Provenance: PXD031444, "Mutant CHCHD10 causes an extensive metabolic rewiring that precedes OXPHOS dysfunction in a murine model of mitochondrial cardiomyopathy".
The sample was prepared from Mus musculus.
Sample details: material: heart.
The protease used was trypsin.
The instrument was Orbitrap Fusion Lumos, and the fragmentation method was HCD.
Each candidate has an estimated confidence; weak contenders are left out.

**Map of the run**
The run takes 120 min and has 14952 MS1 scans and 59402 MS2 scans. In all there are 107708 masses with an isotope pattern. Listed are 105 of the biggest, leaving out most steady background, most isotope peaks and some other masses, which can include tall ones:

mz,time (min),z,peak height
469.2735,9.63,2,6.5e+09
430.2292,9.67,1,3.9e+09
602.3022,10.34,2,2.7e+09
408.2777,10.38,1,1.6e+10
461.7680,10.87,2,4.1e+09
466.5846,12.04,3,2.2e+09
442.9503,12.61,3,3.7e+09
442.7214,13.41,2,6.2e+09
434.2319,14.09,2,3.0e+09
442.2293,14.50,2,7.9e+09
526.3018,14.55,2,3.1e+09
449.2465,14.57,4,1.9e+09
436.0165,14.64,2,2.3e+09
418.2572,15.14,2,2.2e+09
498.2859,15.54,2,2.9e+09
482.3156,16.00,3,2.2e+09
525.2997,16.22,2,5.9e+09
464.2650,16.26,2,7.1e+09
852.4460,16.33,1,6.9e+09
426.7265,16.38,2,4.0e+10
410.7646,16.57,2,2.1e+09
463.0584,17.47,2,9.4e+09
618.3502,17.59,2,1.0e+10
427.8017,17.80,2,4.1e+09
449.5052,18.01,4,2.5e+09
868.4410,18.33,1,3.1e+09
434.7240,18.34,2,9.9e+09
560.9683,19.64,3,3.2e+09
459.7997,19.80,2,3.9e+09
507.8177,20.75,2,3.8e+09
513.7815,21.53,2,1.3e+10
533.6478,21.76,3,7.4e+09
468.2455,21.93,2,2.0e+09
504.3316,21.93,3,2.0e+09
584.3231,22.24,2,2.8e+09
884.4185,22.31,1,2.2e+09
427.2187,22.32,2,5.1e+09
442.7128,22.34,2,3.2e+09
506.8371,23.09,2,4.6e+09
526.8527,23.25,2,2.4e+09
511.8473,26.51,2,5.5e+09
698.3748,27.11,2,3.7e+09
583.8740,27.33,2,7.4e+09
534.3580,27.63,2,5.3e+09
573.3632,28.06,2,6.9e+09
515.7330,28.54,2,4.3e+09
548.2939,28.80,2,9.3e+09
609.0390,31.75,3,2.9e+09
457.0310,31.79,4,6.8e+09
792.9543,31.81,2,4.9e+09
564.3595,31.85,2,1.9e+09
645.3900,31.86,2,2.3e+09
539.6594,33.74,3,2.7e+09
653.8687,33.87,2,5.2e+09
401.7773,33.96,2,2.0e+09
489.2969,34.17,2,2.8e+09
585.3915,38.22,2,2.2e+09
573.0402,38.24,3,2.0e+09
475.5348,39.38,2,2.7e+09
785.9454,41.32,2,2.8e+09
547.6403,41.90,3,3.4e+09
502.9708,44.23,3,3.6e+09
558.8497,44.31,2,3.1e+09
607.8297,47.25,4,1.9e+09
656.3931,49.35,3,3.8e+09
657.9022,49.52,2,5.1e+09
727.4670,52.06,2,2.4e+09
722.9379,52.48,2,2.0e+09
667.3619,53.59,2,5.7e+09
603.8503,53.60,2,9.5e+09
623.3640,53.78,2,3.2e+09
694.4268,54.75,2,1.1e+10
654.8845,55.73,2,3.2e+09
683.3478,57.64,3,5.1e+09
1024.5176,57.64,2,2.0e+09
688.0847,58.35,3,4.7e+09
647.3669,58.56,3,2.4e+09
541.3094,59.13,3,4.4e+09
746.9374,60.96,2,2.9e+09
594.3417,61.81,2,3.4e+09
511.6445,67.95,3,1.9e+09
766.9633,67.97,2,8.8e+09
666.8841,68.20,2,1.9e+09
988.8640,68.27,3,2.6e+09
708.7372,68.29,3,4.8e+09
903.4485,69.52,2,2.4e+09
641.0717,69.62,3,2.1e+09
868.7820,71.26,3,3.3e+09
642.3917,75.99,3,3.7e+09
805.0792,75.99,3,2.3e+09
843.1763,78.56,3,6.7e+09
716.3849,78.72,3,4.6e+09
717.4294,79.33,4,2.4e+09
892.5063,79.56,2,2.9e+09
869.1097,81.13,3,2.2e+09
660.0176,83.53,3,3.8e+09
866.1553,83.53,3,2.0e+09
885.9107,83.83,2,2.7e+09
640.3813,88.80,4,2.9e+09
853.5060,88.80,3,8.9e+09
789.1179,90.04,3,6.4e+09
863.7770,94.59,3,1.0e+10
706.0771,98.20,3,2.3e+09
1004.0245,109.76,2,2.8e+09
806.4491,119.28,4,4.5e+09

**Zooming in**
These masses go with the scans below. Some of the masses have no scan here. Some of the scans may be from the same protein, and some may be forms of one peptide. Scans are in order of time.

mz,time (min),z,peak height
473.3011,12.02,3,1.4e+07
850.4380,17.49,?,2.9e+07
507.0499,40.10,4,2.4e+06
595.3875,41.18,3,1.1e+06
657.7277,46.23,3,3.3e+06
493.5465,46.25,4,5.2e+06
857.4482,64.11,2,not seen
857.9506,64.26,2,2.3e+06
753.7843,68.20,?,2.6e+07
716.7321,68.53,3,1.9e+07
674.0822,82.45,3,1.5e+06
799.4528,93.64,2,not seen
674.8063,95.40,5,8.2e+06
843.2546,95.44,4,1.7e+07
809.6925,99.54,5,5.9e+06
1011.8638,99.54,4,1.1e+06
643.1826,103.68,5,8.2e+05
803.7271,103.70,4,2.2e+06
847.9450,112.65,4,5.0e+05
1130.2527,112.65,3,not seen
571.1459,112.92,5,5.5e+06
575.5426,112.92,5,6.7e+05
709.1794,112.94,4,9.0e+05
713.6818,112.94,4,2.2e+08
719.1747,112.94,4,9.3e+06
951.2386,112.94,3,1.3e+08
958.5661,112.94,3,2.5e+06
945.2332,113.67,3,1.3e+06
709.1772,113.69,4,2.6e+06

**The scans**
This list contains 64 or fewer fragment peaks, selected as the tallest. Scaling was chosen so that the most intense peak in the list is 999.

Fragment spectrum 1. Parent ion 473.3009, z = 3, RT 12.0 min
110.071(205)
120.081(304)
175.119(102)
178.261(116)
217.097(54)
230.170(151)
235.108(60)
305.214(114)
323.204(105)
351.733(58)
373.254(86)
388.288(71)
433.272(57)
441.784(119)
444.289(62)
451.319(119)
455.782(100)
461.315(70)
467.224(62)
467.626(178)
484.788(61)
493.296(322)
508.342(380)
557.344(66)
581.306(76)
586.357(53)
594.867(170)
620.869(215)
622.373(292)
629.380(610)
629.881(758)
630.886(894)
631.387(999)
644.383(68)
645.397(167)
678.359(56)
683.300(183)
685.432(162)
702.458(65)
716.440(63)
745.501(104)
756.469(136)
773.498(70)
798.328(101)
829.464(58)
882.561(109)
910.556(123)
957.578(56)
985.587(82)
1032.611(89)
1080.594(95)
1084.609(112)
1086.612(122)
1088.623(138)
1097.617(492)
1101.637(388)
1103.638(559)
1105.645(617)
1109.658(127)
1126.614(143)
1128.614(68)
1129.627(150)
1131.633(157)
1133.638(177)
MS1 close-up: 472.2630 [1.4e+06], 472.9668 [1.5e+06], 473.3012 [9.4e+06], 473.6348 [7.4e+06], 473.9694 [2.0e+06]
Leading candidate: (tmtpro)-RLQAHGK(tmtpro), probability 0.99
Protein: Acyl-coenzyme A thioesterase 2, mitochondrial (Acot2, Q9QYR9) (or a close relative)
Marked peaks:
immonium H: 110.071
cleaved tag: 305.214
y3²⁺: 323.204
b3²⁺: 351.733
y1: 451.319
b5²⁺: 455.782
b1: 461.315
precursor-NH3³⁺: 467.626
y2: 508.342
y3: 645.397
b3-NH3: 685.432
b3: 702.458
y4: 716.440
a4: 745.501
b4-NH3: 756.469
b4: 773.498
a5: 882.561
b5: 910.556
y6: 957.578

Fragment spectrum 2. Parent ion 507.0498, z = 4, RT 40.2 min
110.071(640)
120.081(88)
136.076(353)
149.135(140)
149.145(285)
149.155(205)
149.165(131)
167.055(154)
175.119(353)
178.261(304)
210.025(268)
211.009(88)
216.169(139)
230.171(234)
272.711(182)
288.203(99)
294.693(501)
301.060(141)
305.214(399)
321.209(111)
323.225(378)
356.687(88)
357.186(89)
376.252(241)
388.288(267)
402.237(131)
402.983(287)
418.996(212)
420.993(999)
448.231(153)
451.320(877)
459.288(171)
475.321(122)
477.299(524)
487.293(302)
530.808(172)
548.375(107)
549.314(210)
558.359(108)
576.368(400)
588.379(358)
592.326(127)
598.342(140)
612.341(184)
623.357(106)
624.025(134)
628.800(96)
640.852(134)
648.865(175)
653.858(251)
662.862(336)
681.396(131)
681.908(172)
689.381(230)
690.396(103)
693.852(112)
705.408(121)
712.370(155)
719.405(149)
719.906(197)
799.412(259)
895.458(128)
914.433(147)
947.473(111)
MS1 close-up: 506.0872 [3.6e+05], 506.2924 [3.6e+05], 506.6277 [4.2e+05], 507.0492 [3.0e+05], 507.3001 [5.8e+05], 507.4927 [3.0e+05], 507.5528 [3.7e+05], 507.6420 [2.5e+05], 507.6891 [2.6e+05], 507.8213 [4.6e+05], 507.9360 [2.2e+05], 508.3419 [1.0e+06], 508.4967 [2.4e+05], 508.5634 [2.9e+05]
Leading candidate: (tmtpro)-VALRNDSYTLHK(tmtpro), probability 0.98
Protein: 26S proteasome regulatory subunit 8 (Psmc5, P62196)
Marked peaks:
immonium H: 110.071
immonium Y: 136.076
y2²⁺: 294.693
cleaved tag: 305.214
y1: 451.320
b2: 475.321
b6²⁺: 487.293
b7²⁺: 530.808
y2: 588.379
b8²⁺: 612.341
b9-H2O²⁺: 653.858
b9²⁺: 662.862
b10²⁺: 719.405
b10²⁺+i: 719.906

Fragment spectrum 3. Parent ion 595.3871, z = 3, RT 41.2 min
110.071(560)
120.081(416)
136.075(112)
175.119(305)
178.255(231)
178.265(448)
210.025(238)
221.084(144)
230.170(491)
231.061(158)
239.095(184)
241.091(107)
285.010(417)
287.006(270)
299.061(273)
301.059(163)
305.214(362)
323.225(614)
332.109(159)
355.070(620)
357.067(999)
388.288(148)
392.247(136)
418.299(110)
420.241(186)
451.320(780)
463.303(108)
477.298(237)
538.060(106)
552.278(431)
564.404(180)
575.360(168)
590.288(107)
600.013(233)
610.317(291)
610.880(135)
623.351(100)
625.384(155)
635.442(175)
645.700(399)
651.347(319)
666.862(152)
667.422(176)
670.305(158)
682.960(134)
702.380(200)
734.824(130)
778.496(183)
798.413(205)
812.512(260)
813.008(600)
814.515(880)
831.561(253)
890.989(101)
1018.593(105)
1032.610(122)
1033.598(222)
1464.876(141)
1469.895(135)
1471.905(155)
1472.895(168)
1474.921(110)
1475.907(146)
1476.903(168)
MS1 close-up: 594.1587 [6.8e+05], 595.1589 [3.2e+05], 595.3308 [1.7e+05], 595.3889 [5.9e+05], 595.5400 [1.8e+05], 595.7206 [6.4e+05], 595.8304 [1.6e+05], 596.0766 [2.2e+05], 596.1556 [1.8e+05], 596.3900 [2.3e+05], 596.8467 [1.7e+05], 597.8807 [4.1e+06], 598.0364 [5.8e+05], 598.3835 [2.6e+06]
Leading candidate: (tmtpro)-DK(tmtpro)TPVAIK(tmtpro), probability 0.98
Protein: Tyrosine-protein kinase Fer (Fer, P70451)
Marked peaks:
cleaved tag: 305.214
a1: 392.247
b1: 420.241
y1: 451.320
b3²⁺: 477.298
y2: 564.404
b5²⁺: 575.360
b6²⁺: 610.880
y3: 635.442
b7²⁺: 667.422
y7²⁺: 682.960
y5: 831.561

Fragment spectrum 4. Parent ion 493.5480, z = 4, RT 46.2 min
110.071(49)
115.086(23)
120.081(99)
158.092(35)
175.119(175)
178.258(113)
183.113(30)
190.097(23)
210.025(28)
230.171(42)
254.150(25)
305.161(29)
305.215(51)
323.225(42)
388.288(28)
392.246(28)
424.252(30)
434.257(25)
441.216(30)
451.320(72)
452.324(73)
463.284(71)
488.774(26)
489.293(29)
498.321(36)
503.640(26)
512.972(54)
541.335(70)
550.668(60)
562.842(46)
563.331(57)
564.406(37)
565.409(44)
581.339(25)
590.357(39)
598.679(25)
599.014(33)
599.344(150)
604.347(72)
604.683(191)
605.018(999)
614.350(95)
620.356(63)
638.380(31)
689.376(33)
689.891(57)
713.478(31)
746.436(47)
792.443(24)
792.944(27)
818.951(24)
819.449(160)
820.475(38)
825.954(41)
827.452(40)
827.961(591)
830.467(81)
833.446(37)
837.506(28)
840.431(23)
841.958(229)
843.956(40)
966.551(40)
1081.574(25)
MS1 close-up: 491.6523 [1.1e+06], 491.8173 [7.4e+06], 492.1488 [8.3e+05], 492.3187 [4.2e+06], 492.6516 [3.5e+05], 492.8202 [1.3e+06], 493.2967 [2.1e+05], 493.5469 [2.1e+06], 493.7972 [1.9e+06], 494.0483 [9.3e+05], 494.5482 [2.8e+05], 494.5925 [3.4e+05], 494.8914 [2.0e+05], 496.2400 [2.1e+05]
Leading candidate: (tmtpro)-SALRDEK(tmtpro)GALFR, probability 0.99
Protein: Acyl-coenzyme A thioesterase 2, mitochondrial (Acot2, Q9QYR9)
Marked peaks:
immonium F: 120.081
y1-NH3: 158.092
y1: 175.119
y2-NH3: 305.161
cleaved tag: 305.215
b1: 392.246
b5²⁺: 424.252
b2: 463.284
b6²⁺: 488.774
b8³⁺: 489.293
y6²⁺: 498.321
y10³⁺: 503.640
b9³⁺: 512.972
b10³⁺: 550.668
y7²⁺: 562.842
y5: 563.331
y8²⁺: 620.356
y9-NH3²⁺: 689.891
y10-NH3²⁺: 746.436
b5-NH3: 830.467

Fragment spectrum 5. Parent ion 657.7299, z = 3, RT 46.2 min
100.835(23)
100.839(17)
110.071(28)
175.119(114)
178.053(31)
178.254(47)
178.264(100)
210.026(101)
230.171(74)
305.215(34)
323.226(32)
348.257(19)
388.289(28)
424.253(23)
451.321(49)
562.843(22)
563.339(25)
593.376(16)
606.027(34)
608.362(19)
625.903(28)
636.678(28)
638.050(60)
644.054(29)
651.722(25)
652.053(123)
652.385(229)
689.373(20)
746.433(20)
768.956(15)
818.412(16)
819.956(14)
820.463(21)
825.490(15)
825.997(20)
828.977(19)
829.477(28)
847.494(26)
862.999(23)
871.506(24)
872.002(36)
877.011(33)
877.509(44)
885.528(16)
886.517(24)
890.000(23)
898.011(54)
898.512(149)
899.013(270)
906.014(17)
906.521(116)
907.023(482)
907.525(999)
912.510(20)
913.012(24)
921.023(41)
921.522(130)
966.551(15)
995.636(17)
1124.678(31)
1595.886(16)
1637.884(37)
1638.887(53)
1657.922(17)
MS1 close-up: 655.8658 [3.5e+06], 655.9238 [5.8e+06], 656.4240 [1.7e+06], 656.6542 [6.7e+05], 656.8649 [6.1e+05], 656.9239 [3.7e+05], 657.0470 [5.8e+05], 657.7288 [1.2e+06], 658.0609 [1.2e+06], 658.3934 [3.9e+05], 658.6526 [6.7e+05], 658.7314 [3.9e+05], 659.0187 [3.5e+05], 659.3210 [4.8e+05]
Same neutral mass as scan 4, in a different charge state and at about the same time. Recurring here: that scan's b5²⁺, y1, y5 and y7²⁺.
Leading candidate: (tmtpro)-SALRDEK(tmtpro)GALFR, probability 0.99
Protein: Acyl-coenzyme A thioesterase 2, mitochondrial (Acot2, Q9QYR9)
Marked peaks:
y1: 175.119
cleaved tag: 305.215
b5²⁺: 424.253
y7²⁺: 562.843
y5: 563.339
precursor-H2O³⁺: 651.722
precursor-NH3³⁺: 652.053
precursor-NH3³⁺+i: 652.385
y10-NH3²⁺: 746.433
b9²⁺: 768.956
b10²⁺: 825.490
b10²⁺+i: 825.997
b5-H2O: 829.477
b5: 847.494
y6: 995.636
y7: 1124.678

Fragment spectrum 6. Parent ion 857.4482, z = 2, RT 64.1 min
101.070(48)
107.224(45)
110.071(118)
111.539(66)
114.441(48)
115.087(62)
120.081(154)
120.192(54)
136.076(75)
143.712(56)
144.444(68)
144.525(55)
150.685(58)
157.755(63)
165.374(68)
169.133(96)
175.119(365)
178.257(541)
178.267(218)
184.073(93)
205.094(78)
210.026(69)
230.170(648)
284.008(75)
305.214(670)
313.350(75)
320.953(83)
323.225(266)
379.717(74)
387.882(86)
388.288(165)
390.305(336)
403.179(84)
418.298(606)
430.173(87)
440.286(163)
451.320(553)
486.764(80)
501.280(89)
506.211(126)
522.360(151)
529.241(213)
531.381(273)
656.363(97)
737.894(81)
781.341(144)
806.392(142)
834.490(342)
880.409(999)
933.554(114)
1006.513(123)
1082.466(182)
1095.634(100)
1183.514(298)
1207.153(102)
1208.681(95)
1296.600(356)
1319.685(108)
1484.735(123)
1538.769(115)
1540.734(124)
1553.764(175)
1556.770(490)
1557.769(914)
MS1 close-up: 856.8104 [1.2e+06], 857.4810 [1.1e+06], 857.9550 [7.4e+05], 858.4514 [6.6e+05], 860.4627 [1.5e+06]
Leading candidate: (tmtpro)-ILTSDVFQGC(cam)NR, probability 0.99
Protein: von Willebrand factor (Vwf, Q8CIZ8)
Marked peaks:
immonium Q: 101.070
immonium F: 120.081
y1: 175.119
cleaved tag: 305.214
a1: 390.305
TSDV internal: 403.179
b1: 418.298
y4: 506.211
b2: 531.381
y6: 781.341
b5: 834.490
y7: 880.409
b6: 933.554
y9: 1082.466
y10: 1183.514
b8: 1208.681
y11: 1296.600

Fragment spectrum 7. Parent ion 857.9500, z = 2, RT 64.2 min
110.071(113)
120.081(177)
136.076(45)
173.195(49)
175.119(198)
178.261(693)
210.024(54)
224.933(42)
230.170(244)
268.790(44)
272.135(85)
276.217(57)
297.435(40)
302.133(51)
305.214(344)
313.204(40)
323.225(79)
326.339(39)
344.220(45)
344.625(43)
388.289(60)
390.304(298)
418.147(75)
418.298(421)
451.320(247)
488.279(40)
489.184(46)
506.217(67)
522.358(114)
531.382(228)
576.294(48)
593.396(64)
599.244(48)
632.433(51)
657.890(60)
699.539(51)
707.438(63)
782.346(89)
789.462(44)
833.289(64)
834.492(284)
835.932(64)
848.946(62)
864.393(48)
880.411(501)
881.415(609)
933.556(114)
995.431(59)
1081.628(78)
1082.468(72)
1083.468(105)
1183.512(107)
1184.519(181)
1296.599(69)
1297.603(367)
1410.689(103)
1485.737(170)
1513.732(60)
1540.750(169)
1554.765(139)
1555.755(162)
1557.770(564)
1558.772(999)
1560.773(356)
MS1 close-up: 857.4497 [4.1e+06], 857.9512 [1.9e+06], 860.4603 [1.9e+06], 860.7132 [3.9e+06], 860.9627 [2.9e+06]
Leading candidate: (tmtpro)-ILTSDVFQGC(cam)NR selected as M+1, probability 0.99
Protein: von Willebrand factor (Vwf, Q8CIZ8)
Marked peaks:
immonium F: 120.081
y1: 175.119
y2-NH3: 272.135
SDV internal: 302.133
cleaved tag: 305.214
a1: 390.304
b1: 418.298
y4-NH3: 489.184
y4: 506.217
b2: 531.382
b3: 632.433
b5: 834.492
y7: 880.411
y7+i: 881.415
b6: 933.556
y8: 995.431
y9: 1082.468
y9+i: 1083.468
y10: 1183.512
y10+i: 1184.519
y11: 1296.599
y11+i: 1297.603

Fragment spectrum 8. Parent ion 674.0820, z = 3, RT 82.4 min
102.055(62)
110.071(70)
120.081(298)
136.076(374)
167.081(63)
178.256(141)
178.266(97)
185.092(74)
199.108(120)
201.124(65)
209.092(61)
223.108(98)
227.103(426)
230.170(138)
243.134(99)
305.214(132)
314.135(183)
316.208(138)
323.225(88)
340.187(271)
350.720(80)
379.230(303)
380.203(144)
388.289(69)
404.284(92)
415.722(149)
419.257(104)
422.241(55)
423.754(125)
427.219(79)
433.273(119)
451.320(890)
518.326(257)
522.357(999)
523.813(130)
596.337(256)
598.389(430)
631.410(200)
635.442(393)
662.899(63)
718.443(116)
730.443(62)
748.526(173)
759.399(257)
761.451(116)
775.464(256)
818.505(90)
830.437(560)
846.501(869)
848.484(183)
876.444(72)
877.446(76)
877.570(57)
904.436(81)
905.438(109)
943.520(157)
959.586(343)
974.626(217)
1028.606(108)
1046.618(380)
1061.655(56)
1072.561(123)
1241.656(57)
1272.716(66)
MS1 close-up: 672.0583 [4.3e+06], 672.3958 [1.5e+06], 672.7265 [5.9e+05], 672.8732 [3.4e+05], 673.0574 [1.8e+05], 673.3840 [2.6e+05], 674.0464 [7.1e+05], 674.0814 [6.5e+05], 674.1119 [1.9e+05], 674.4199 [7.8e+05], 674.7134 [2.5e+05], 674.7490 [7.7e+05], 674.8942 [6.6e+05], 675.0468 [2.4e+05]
Leading candidate: (tmtpro)-NVLSGAISPELIAK(tmtpro), probability 0.99
Protein: Transcription elongation factor A protein 3 (Tcea3, P23881)
Marked peaks:
immonium E: 102.055
SP-H2O internal: 167.081
SP internal: 185.092
PE-CO internal: 199.108
LS internal: 201.124
PE-H2O internal: 209.092
PE internal: 227.103
EL internal: 243.134
cleaved tag: 305.214
SPE internal: 314.135
PEL internal: 340.187
b1: 419.257
ISPE internal: 427.219
y1: 451.320
b2: 518.326
y2: 522.357
b3: 631.410
y3: 635.442
b4: 718.443
y4: 748.526
b5: 775.464
a6: 818.505
b6: 846.501
y5: 877.570
b7: 959.586
y6: 974.626
b8-H2O: 1028.606
b8: 1046.618
y7: 1061.655
b10: 1272.716
Another precursor seems to contribute: (tmtpro)-QYYALEVSYFK(tmtpro) [z=3] - b2 596.337, y2 598.389, b3 759.399, y3 761.451, b4 830.437, y4 848.484, b5 943.520, b6 1072.561

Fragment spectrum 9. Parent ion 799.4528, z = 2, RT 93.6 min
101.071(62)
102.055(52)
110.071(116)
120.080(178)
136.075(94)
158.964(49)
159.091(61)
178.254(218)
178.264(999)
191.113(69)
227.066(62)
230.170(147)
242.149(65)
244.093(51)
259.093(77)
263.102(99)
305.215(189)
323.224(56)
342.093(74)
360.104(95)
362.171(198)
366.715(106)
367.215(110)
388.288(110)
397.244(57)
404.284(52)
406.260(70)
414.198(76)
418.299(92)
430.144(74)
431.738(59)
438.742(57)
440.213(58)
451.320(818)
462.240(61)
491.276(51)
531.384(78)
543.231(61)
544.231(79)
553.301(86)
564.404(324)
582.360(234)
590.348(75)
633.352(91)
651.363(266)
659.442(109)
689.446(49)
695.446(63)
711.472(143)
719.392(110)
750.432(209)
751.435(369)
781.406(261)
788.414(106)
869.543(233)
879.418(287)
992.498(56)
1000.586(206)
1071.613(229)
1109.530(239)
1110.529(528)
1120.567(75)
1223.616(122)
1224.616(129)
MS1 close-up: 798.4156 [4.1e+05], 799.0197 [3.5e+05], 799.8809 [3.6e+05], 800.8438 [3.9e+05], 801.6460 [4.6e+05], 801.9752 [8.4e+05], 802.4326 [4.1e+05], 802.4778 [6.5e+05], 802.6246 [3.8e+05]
Leading candidate: GGELGLAMASFLK(tmtpro), probability 0.99
Protein: Acyl-coenzyme A thioesterase 2, mitochondrial (Acot2, Q9QYR9) (or a close relative)
Marked peaks:
immonium E: 102.055
immonium F: 120.080
GLA internal: 242.149
b3: 244.093
cleaved tag: 305.215
b5: 414.198
y1: 451.320
y2: 564.404
y3: 711.472
y5: 869.543
y6: 1000.586
y7: 1071.613

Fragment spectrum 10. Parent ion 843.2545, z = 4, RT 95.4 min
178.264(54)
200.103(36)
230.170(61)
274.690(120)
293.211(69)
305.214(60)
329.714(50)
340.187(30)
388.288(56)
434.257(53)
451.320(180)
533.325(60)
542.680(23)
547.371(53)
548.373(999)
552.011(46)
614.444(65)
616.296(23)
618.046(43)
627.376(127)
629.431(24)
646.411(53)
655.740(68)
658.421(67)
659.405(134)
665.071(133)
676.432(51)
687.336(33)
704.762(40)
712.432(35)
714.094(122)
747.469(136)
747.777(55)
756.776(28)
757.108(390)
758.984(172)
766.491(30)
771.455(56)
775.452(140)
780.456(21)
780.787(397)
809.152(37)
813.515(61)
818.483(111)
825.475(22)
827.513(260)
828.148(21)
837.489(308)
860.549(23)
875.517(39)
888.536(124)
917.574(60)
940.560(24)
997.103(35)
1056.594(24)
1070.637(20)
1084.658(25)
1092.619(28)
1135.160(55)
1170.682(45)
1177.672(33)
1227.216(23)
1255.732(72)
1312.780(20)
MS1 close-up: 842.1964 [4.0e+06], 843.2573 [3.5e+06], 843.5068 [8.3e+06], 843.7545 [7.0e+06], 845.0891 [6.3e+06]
Leading candidate: (tmtpro)-EVIELPVK(tmtpro)HPELFEALGIAQPK(tmtpro), probability 0.99
Protein: 26S proteasome regulatory subunit 8 (Psmc5, P62196)
Marked peaks:
AQ internal: 200.103
y2²⁺: 274.690
cleaved tag: 305.214
ELP internal: 340.187
b1: 434.257
y1: 451.320
b2: 533.325
y2: 548.373
b9³⁺: 552.011
PELFE internal: 616.296
b11³⁺: 627.376
PVK(tmtpro) internal: 629.431
b3: 646.411
y3-H2O: 658.421
y3-NH3: 659.405
b12³⁺: 665.071
y3: 676.432
PELFEA internal: 687.336
b13³⁺: 714.094
y4: 747.469
b14³⁺: 757.108
b8²⁺: 758.984
PVK(tmtpro)H internal: 766.491
b4: 775.452
b15³⁺: 780.787
b16³⁺: 818.483
b9²⁺: 827.513
b17³⁺: 837.489
y5: 860.549
b5: 888.536
y6: 917.574
b11²⁺: 940.560
b12²⁺: 997.103
b13²⁺: 1070.637
b7: 1084.658
b14²⁺: 1135.160
b15²⁺: 1170.682
b16²⁺: 1227.216
b17²⁺: 1255.732

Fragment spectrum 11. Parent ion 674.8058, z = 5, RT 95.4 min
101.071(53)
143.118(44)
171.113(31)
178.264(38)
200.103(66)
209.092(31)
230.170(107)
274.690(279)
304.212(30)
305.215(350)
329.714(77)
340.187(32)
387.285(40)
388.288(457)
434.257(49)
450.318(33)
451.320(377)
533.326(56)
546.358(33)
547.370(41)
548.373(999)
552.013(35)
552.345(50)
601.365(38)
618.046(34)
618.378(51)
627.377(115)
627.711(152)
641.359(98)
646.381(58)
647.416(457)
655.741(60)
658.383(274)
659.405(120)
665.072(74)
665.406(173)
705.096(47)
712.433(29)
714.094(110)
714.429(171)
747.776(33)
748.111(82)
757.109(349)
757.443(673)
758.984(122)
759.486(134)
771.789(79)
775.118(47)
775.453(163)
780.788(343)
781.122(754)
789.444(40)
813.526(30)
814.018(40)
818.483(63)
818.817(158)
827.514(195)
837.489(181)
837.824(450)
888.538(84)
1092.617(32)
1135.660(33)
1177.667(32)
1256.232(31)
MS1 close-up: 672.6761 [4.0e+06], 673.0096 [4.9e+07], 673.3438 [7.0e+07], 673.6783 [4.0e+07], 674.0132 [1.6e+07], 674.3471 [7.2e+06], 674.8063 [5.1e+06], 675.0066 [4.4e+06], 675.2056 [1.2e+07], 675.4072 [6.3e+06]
Same neutral mass as scan 10, at another charge and at about the same time. The peaks in common include that scan's b13³⁺, b14³⁺, b15³⁺, b16³⁺, b17³⁺, y1, y2 and y2²⁺.
Leading candidate: (tmtpro)-EVIELPVK(tmtpro)HPELFEALGIAQPK(tmtpro), probability 0.99
Protein: 26S proteasome regulatory subunit 8 (Psmc5, P62196)
Marked peaks:
immonium Q: 101.071
LG-CO internal: 143.118
LG internal: 171.113
AQ internal: 200.103
y2²⁺: 274.690
cleaved tag: 305.215
ELP internal: 340.187
b1: 434.257
y1: 451.320
b2: 533.326
y2: 548.373
b9³⁺: 552.013
b9³⁺+i: 552.345
b11³⁺: 627.377
b11³⁺+i: 627.711
y3-NH3: 659.405
b12³⁺: 665.072
b12³⁺+i: 665.406
b13³⁺: 714.094
b13³⁺+i: 714.429
b14³⁺: 757.109
b4-H2O: 757.443
b8²⁺: 758.984
b8²⁺+i: 759.486
b4: 775.453
b15³⁺: 780.788
b15³⁺+i: 781.122
b16³⁺: 818.483
b16³⁺+i: 818.817
b9²⁺: 827.514
b17³⁺: 837.489
b17³⁺+i: 837.824
b5: 888.538

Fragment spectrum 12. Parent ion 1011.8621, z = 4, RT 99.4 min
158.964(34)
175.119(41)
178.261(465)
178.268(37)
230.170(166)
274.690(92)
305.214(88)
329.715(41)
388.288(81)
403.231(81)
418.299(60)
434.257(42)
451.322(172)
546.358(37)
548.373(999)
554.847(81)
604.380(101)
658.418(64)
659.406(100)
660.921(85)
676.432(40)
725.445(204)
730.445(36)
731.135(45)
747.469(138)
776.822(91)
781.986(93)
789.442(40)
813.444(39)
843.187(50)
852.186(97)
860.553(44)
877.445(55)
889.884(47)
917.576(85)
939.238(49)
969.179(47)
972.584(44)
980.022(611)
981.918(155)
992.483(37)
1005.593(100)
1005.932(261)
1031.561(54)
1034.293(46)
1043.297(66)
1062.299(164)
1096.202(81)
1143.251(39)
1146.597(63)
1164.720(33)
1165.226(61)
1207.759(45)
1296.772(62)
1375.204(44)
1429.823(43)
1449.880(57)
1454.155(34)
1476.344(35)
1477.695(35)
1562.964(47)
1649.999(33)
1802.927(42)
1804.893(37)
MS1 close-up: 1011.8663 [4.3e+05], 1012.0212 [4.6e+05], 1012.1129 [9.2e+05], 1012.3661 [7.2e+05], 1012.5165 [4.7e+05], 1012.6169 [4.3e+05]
Against scan 11, the neutral mass is about 674.43 Da heavier. Recurring here: scan 11's b1, y1, y2 and y2²⁺. Moved by the same mass, divided by the ion's charge: scan 11's b2 to 1207.759 (b5 here), b4 to 1449.880 (b7 here), b5 to 1562.964 (b8 here), b8²⁺ to 1096.202 (b11²⁺ here), b9²⁺ to 1164.720 (b12²⁺ here).
Leading candidate: (tmtpro)-EIK(tmtpro)EVIELPVK(tmtpro)HPELFEALGIAQPK(tmtpro), probability 0.99
Protein: 26S proteasome regulatory subunit 8 (Psmc5, P62196)
Marked peaks:
y2²⁺: 274.690
cleaved tag: 305.214
b1: 434.257
y1: 451.322
y2: 548.373
b4²⁺: 554.847
b5²⁺: 604.380
y3-H2O: 658.418
y3-NH3: 659.406
b6²⁺: 660.921
y3: 676.432
b7²⁺: 725.445
y4-NH3: 730.445
b11³⁺: 731.135
y4: 747.469
b12³⁺: 776.822
b8²⁺: 781.986
b14³⁺: 852.186
y5: 860.553
b15³⁺: 889.884
y6: 917.576
b17³⁺: 981.918
b18³⁺: 1005.593
b18³⁺+i: 1005.932
b19³⁺: 1043.297
b20³⁺: 1062.299
b11²⁺: 1096.202
b12²⁺: 1164.720
b12²⁺+i: 1165.226
b5: 1207.759
b7: 1449.880
b8: 1562.964

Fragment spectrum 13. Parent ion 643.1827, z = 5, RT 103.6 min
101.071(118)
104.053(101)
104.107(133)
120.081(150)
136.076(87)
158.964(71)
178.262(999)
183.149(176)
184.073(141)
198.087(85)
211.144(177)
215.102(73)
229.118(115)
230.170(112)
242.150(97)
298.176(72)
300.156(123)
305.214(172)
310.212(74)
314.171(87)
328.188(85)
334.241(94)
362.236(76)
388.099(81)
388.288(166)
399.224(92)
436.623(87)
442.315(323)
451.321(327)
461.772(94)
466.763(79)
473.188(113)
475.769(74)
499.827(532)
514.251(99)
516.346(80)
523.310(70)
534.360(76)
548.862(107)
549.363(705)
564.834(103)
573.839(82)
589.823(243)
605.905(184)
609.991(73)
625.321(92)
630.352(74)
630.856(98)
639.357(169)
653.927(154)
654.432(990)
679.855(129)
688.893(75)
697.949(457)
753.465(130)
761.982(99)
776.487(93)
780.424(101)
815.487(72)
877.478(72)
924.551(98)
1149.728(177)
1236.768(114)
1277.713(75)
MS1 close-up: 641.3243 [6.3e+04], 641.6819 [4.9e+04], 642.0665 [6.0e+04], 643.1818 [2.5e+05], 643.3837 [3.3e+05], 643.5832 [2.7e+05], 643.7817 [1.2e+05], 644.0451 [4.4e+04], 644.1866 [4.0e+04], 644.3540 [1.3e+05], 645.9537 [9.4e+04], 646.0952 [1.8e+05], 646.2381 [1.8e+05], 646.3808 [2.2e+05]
Leading candidate: MTK(tmtpro)DGLLDVVEALQSPLVDK(tmtpro)K(tmtpro), probability 0.99
Protein: Acyl-coenzyme A thioesterase 2, mitochondrial (Acot2, Q9QYR9)
Marked peaks:
immonium Q: 101.071
immonium M: 104.053
PL-CO internal: 183.149
PL internal: 211.144
DV internal: 215.102
LD internal: 229.118
LQ internal: 242.150
SPL internal: 298.176
VEA internal: 300.156
cleaved tag: 305.214
PLV internal: 310.212
DVV internal: 314.171
LDV internal: 328.188
DGLL internal: 399.224
y6³⁺: 436.623
y2²⁺: 442.315
y1: 451.321
b6-H2O²⁺: 466.763
b6²⁺: 475.769
y3²⁺: 499.827
TK(tmtpro)-H2O internal: 516.346
b7-H2O²⁺: 523.310
TK(tmtpro) internal: 534.360
y4²⁺: 549.363
b8²⁺: 589.823
y5²⁺: 605.905
b9-H2O²⁺: 630.352
b9-H2O²⁺+i: 630.856
b9²⁺: 639.357
y6²⁺: 654.432
b10²⁺: 688.893
y7²⁺: 697.949
y8-NH3²⁺: 753.465
y8²⁺: 761.982
b4: 780.424
b9: 1277.713

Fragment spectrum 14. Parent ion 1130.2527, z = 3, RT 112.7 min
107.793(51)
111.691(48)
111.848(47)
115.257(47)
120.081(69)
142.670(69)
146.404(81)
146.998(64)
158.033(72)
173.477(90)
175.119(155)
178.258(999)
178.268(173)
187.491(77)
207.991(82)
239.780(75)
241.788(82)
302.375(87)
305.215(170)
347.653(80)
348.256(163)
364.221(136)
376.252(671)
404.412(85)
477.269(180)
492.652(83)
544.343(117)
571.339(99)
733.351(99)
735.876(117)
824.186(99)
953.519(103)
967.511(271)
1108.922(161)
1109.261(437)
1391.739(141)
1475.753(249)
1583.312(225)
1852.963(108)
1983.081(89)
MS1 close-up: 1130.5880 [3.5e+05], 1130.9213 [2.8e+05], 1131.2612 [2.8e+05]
Leading candidate: (tmtpro)-APALGGSFSGLEPM(ox)GLLWAMEPERPLWR, probability 0.70; (tmtpro)-APALGGSFSGLEPMGLLWAM(ox)EPERPLWR, probability 0.20
Protein: Acyl-coenzyme A thioesterase 2, mitochondrial (Acot2, Q9QYR9)
Marked peaks, assuming the first:
immonium F: 120.081
y1: 175.119
cleaved tag: 305.215
a1: 348.256
y5²⁺: 364.221
b1: 376.252
y7²⁺: 477.269
b3: 544.343
y4: 571.339
y11²⁺: 735.876
y7: 953.519
precursor-CH4SO³⁺: 1108.922
precursor-CH4SO³⁺+i: 1109.261
b12: 1391.739

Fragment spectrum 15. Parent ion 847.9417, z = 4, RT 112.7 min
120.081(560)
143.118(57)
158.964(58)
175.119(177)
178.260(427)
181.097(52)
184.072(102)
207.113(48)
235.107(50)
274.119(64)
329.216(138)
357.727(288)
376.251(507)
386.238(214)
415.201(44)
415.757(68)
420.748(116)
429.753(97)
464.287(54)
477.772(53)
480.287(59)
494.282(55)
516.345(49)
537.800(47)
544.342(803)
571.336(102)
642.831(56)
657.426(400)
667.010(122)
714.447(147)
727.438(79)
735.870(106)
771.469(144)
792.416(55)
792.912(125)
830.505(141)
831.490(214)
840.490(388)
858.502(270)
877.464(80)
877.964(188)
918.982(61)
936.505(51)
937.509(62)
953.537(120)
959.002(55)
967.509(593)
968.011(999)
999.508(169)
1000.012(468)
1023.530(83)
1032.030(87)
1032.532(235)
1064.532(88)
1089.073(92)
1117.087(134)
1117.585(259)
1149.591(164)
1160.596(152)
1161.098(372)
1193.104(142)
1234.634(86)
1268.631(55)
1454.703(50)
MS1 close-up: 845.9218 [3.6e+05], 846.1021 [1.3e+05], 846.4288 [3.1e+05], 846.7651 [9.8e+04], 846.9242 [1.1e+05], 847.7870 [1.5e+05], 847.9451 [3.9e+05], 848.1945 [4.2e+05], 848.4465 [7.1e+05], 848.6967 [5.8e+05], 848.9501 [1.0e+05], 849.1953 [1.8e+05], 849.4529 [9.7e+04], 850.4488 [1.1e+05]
Leading candidate: (tmtpro)-APALGGSFSGLEPM(ox)GLLWAMEPERPLWR, probability 0.99
Protein: Acyl-coenzyme A thioesterase 2, mitochondrial (Acot2, Q9QYR9)
Marked peaks:
immonium F: 120.081
y1: 175.119
b1: 376.251
PM(ox)GL internal: 415.201
a3: 516.345
b3: 544.342
y4: 571.336
y10²⁺: 642.831
b4: 657.426
b5: 714.447
y5: 727.438
y11²⁺: 735.870
b6: 771.469
y12²⁺: 792.416
a7: 830.505
b7-H2O: 840.490
b7: 858.502
y14²⁺: 877.464
y7-NH3: 936.505
y7: 953.537
y16-CH4SO²⁺: 967.509
y16-CH4SO²⁺+i: 968.011
y16²⁺: 999.508

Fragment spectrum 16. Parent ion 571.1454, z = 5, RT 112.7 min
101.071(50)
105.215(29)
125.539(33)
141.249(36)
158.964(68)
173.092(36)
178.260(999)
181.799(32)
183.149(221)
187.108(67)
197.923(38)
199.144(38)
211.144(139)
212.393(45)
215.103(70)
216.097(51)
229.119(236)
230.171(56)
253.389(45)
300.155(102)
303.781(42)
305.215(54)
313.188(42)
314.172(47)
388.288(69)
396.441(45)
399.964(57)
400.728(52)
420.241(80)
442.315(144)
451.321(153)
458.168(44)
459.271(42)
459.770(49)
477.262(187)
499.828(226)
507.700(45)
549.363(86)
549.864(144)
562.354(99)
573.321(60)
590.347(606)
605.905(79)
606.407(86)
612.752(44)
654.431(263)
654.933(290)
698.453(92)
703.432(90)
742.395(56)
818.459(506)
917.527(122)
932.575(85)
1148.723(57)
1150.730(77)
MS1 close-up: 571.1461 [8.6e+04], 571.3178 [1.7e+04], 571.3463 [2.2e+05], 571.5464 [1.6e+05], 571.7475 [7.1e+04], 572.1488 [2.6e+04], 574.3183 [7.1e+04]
Against scan 13, this peptide measures about 360.19 Da lighter. The peaks in common include scan 13's y1, y2²⁺, y3²⁺, y4²⁺, y5²⁺ and y6²⁺. Shifted by that mass: that scan's b4 to 420.241 (b1 here), b9 to 917.527 (b6 here).
Leading candidate: (tmtpro)-DGLLDVVEALQSPLVDK(tmtpro)K(tmtpro), probability 0.99
Protein: Acyl-coenzyme A thioesterase 2, mitochondrial (Acot2, Q9QYR9)
Marked peaks:
immonium Q: 101.071
VEA internal: 300.155
cleaved tag: 305.215
ALQ internal: 313.188
DVV internal: 314.172
b1: 420.241
y2²⁺: 442.315
y1: 451.321
b2: 477.262
y3²⁺: 499.828
y4²⁺: 549.363
a3: 562.354
b3: 590.347
y5²⁺: 605.905
y5²⁺+i: 606.407
y6²⁺: 654.431
y6²⁺+i: 654.933
b4: 703.432
b5: 818.459
b6: 917.527

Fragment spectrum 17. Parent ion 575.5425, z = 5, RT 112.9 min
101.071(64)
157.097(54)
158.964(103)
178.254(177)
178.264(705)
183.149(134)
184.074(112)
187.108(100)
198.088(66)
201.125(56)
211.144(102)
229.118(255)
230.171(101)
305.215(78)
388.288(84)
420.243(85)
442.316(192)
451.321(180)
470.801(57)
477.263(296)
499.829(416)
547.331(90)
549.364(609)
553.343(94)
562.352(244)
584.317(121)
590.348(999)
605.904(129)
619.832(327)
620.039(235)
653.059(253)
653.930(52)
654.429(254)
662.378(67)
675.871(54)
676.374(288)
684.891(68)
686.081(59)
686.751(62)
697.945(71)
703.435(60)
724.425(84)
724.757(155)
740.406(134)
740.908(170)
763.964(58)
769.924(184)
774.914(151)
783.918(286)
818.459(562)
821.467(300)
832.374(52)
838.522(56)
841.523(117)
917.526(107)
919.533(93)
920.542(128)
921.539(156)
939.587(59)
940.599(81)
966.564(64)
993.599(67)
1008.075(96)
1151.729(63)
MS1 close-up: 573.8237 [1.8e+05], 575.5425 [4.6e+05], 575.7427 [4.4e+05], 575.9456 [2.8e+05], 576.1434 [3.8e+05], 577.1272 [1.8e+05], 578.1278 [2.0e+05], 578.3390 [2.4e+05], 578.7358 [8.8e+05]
Compared with scan 16, the neutral mass is about 21.99 Da heavier. Shared peaks include scan 16's b5, b6, y1, y2²⁺, y3²⁺, y4²⁺, y5²⁺ and y6²⁺.
Leading candidate: (tmtpro)-DGLLDVVEALQSPLVDK(tmtpro)K(tmtpro) with a sodium ion in place of a proton (+21.982 Da) (unlocalised), probability 0.90
Protein: Acyl-coenzyme A thioesterase 2, mitochondrial (Acot2, Q9QYR9)
Marked peaks:
immonium Q: 101.071
PL-CO internal: 183.149
LD-CO internal: 201.125
PL internal: 211.144
LD internal: 229.118
cleaved tag: 305.215
b1: 420.243
y2²⁺: 442.316
y1: 451.321
b2: 477.263
y3²⁺: 499.829
y4²⁺: 549.364
a3: 562.352
b3: 590.348
y5²⁺: 605.904
y11³⁺: 620.039
y12³⁺: 653.059
y6²⁺: 654.429
y13³⁺: 686.081
y7²⁺: 697.945
b4: 703.435
y14³⁺: 724.425
y14³⁺+i: 724.757
b5: 818.459
b6: 917.526
y11-H2O²⁺: 920.542

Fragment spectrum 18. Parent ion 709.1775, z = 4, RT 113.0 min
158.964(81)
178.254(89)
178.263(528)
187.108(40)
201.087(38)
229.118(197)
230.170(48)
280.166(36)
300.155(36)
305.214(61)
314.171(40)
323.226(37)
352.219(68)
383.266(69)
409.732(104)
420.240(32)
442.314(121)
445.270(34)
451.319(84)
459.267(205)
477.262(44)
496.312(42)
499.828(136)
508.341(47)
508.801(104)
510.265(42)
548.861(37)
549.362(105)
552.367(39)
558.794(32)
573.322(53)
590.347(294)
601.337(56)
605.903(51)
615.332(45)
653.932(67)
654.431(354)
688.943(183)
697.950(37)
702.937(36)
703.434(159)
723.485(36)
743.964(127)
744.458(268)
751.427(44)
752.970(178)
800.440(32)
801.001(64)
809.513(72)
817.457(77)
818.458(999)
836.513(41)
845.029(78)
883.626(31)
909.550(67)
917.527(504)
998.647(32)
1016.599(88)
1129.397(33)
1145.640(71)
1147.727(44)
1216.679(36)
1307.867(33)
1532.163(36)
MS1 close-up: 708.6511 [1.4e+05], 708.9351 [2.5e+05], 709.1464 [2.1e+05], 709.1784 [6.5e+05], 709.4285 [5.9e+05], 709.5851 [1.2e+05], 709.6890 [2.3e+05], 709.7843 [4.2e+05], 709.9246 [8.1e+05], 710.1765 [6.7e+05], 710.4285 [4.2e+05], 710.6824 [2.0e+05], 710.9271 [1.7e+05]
Against scan 16, this peptide measures about 18.01 Da lighter. The peaks in common include scan 16's b5, b6, y1, y2²⁺, y3²⁺, y4²⁺, y5²⁺ and y6²⁺.
Leading candidate: (tmtpro)-DGLLDVVEALQS(-h2o)PLVDK(tmtpro)K(tmtpro), probability 0.90
Protein: Acyl-coenzyme A thioesterase 2, mitochondrial (Acot2, Q9QYR9)
Marked peaks:
EA internal: 201.087
LD internal: 229.118
S(-h2o)PL internal: 280.166
VEA internal: 300.155
cleaved tag: 305.214
DVV internal: 314.171
b1: 420.240
y2²⁺: 442.314
y1: 451.319
b2: 477.262
y3²⁺: 499.828
y4²⁺: 549.362
b3: 590.347
y5²⁺: 605.903
y6²⁺: 654.431
y7²⁺: 688.943
b4: 703.434
y8-H2O²⁺: 743.964
y8-NH3²⁺: 744.458
y8²⁺: 752.970
b5-H2O: 800.440
y9-NH3²⁺: 801.001
y9²⁺: 809.513
b5: 818.458
y10-NH3²⁺: 836.513
y10²⁺: 845.029
y2: 883.626
y11²⁺: 909.550
b6: 917.527
y3: 998.647
b7: 1016.599
b8: 1145.640
b9: 1216.679
y6: 1307.867

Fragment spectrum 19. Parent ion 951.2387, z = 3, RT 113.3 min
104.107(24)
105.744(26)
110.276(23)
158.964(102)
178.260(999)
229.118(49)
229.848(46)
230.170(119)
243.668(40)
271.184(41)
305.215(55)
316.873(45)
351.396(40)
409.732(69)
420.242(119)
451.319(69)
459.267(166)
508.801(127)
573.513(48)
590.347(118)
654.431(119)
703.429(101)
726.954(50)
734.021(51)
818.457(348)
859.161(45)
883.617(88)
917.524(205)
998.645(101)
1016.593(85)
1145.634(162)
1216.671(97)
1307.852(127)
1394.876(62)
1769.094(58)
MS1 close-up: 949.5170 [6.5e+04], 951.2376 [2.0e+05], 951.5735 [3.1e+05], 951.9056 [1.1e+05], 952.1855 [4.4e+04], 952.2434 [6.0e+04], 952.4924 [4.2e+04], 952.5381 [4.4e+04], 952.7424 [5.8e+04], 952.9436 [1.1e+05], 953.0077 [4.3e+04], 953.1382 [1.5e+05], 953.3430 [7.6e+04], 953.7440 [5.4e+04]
Same neutral mass as scan 16, in a different charge state. Recurring here: scan 16's b1, b3, b4, b5, b6, y1 and y6²⁺.
Leading candidate: (tmtpro)-DGLLDVVEALQSPLVDK(tmtpro)K(tmtpro), probability 0.99
Protein: Acyl-coenzyme A thioesterase 2, mitochondrial (Acot2, Q9QYR9)
Marked peaks:
LD internal: 229.118
cleaved tag: 305.215
b1: 420.242
y1: 451.319
b3: 590.347
y6²⁺: 654.431
b4: 703.429
b5: 818.457
y2: 883.617
b6: 917.524
y3: 998.645
b7: 1016.593
b8: 1145.634
b9: 1216.671
y6: 1307.852
y7: 1394.876

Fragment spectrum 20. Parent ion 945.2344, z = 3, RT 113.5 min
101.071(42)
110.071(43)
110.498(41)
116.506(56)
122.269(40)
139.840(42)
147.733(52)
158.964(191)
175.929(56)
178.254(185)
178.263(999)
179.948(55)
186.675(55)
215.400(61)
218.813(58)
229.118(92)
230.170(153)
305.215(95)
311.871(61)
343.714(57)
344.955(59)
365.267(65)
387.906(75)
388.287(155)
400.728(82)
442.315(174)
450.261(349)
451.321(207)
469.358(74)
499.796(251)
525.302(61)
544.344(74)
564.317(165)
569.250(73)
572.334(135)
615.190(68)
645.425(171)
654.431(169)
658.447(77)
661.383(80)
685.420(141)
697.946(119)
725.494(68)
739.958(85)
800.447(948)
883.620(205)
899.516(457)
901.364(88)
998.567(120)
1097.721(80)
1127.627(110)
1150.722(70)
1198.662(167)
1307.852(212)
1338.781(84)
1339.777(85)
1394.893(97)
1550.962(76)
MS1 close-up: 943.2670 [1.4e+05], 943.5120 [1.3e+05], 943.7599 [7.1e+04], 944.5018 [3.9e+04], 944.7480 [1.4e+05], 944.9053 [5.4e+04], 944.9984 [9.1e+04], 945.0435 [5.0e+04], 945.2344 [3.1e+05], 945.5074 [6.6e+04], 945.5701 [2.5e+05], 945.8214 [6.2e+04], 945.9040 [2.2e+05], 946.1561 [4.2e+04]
Same neutral mass as scan 18, in a different charge state. A modification may sit on another residue here, which would move the fragments between the two sites. Recurring here: that scan's y1, y2, y2²⁺, y6 and y6²⁺.
Leading candidate: (tmtpro)-D(-h2o)GLLDVVEALQSPLVDK(tmtpro)K(tmtpro), probability 0.85; something else, probability 0.15
Protein: Acyl-coenzyme A thioesterase 2, mitochondrial (Acot2, Q9QYR9)
Marked peaks:
immonium Q: 101.071
LD internal: 229.118
cleaved tag: 305.215
y2²⁺: 442.315
y1: 451.321
a3: 544.344
b3: 572.334
y6-H2O²⁺: 645.425
y6²⁺: 654.431
b4: 685.420
y7²⁺: 697.946
b5: 800.447
y2: 883.620
b6: 899.516
y4: 1097.721
b8: 1127.627
b9: 1198.662
y6: 1307.852
y7: 1394.893

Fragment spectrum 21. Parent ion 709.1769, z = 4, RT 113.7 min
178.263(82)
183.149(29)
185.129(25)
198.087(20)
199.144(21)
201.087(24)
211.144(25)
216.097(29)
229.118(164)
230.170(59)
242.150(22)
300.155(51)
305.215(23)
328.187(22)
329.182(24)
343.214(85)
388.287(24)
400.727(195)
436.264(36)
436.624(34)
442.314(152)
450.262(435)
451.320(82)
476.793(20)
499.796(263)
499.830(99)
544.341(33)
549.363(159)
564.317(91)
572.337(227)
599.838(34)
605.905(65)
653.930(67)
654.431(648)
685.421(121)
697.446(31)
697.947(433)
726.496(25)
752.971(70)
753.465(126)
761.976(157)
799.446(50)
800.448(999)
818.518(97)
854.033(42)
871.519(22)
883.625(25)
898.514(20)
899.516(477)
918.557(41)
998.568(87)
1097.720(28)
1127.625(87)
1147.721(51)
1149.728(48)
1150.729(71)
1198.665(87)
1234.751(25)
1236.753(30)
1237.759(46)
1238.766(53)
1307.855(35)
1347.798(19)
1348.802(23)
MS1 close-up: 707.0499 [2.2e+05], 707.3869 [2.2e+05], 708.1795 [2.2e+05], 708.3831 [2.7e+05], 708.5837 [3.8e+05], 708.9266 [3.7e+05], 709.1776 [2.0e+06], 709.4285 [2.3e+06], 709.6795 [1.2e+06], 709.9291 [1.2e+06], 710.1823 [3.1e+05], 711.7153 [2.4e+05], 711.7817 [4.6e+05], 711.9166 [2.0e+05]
The same precursor as scan 18. A modification may sit on another residue here, which would move the fragments between the two sites. Recurring here: scan 18's y1, y2, y2²⁺, y3²⁺, y4²⁺, y5²⁺, y6 and y6²⁺.
Leading candidate: (tmtpro)-D(-h2o)GLLDVVEALQSPLVDK(tmtpro)K(tmtpro), probability 0.85; something else, probability 0.15
Protein: Acyl-coenzyme A thioesterase 2, mitochondrial (Acot2, Q9QYR9)
Marked peaks:
PL-CO internal: 183.149
AL internal: 185.129
QS-H2O internal: 198.087
VV internal: 199.144
EA internal: 201.087
PL internal: 211.144
QS internal: 216.097
LD internal: 229.118
LQ internal: 242.150
VEA internal: 300.155
cleaved tag: 305.215
LDV internal: 328.187
LQS internal: 329.182
y6³⁺: 436.624
y2²⁺: 442.314
y1: 451.320
y3²⁺: 499.830
a3: 544.341
y4²⁺: 549.363
b3: 572.337
y5²⁺: 605.905
y6²⁺: 654.431
b4: 685.421
y7²⁺: 697.947
y8-H2O²⁺: 752.971
y8-NH3²⁺: 753.465
y8²⁺: 761.976
b5: 800.448
y9²⁺: 818.518
y10²⁺: 854.033
a6: 871.519
y2: 883.625
b6: 899.516
y11²⁺: 918.557
y4: 1097.720
b8: 1127.625
b9: 1198.665
y6: 1307.855

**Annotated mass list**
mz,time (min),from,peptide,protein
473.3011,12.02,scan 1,(tmtpro)-RLQAHGK(tmtpro),Acot2 (or a close relative)
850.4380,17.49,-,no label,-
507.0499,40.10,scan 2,(tmtpro)-VALRNDSYTLHK(tmtpro),Psmc5
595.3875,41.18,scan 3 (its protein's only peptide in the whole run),(tmtpro)-DK(tmtpro)TPVAIK(tmtpro),Fer (rests on one peptide)
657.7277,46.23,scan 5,(tmtpro)-SALRDEK(tmtpro)GALFR,Acot2
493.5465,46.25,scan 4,(tmtpro)-SALRDEK(tmtpro)GALFR,Acot2
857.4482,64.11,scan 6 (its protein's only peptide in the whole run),(tmtpro)-ILTSDVFQGC(cam)NR,Vwf (rests on one peptide)
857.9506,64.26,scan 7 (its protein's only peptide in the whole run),(tmtpro)-ILTSDVFQGC(cam)NR selected as M+1,Vwf (rests on one peptide)
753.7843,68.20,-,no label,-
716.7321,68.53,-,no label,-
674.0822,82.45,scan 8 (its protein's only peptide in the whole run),(tmtpro)-NVLSGAISPELIAK(tmtpro),Tcea3 (rests on one peptide)
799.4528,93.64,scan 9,GGELGLAMASFLK(tmtpro),Acot2 (or a close relative)
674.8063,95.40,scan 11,(tmtpro)-EVIELPVK(tmtpro)HPELFEALGIAQPK(tmtpro),Psmc5
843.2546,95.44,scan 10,(tmtpro)-EVIELPVK(tmtpro)HPELFEALGIAQPK(tmtpro),Psmc5
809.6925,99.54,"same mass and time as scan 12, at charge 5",(tmtpro)-EIK(tmtpro)EVIELPVK(tmtpro)HPELFEALGIAQPK(tmtpro),Psmc5
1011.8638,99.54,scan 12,(tmtpro)-EIK(tmtpro)EVIELPVK(tmtpro)HPELFEALGIAQPK(tmtpro),Psmc5
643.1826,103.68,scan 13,MTK(tmtpro)DGLLDVVEALQSPLVDK(tmtpro)K(tmtpro),Acot2
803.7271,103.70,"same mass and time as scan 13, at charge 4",MTK(tmtpro)DGLLDVVEALQSPLVDK(tmtpro)K(tmtpro),Acot2
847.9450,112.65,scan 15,(tmtpro)-APALGGSFSGLEPM(ox)GLLWAMEPERPLWR,Acot2
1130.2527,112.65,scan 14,(tmtpro)-APALGGSFSGLEPM(ox)GLLWAMEPERPLWR (site uncertain),Acot2
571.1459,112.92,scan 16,(tmtpro)-DGLLDVVEALQSPLVDK(tmtpro)K(tmtpro),Acot2
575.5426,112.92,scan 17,"(tmtpro)-DGLLDVVEALQSPLVDK(tmtpro)K(tmtpro) plus a sodium ion in place of a proton (+21.982 Da), site not determined",Acot2
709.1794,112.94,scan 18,(tmtpro)-DGLLDVVEALQS(-h2o)PLVDK(tmtpro)K(tmtpro),Acot2
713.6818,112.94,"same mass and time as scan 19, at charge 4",(tmtpro)-DGLLDVVEALQSPLVDK(tmtpro)K(tmtpro),Acot2
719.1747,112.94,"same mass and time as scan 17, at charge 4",(tmtpro)-DGLLDVVEALQSPLVDK(tmtpro)K(tmtpro) + a sodium ion in place of a proton (+21.982 Da) (site open),Acot2
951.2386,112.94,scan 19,(tmtpro)-DGLLDVVEALQSPLVDK(tmtpro)K(tmtpro),Acot2
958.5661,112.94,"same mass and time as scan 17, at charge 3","(tmtpro)-DGLLDVVEALQSPLVDK(tmtpro)K(tmtpro) plus a sodium ion in place of a proton (+21.982 Da), site not determined",Acot2
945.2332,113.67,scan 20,(tmtpro)-D(-h2o)GLLDVVEALQSPLVDK(tmtpro)K(tmtpro),Acot2
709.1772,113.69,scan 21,(tmtpro)-D(-h2o)GLLDVVEALQSPLVDK(tmtpro)K(tmtpro),Acot2

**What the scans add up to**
- Scans 1, 4, 5, 9, 13, 14, 15, 16, 17, 18, 19, 20 and 21: 6 peptides of Acyl-coenzyme A thioesterase 2, mitochondrial (Acot2, Q9QYR9). These scans cover residues 77-88, 106-133, 275-287, 325-345 and 380-386 of its 453 residues. 2 of the peptides could also come from a close relative.
- Scans 2, 10, 11 and 12: 3 peptides of 26S proteasome regulatory subunit 8 (Psmc5, P62196). These scans cover residues 114-125 and 160-184 of its 406 residues.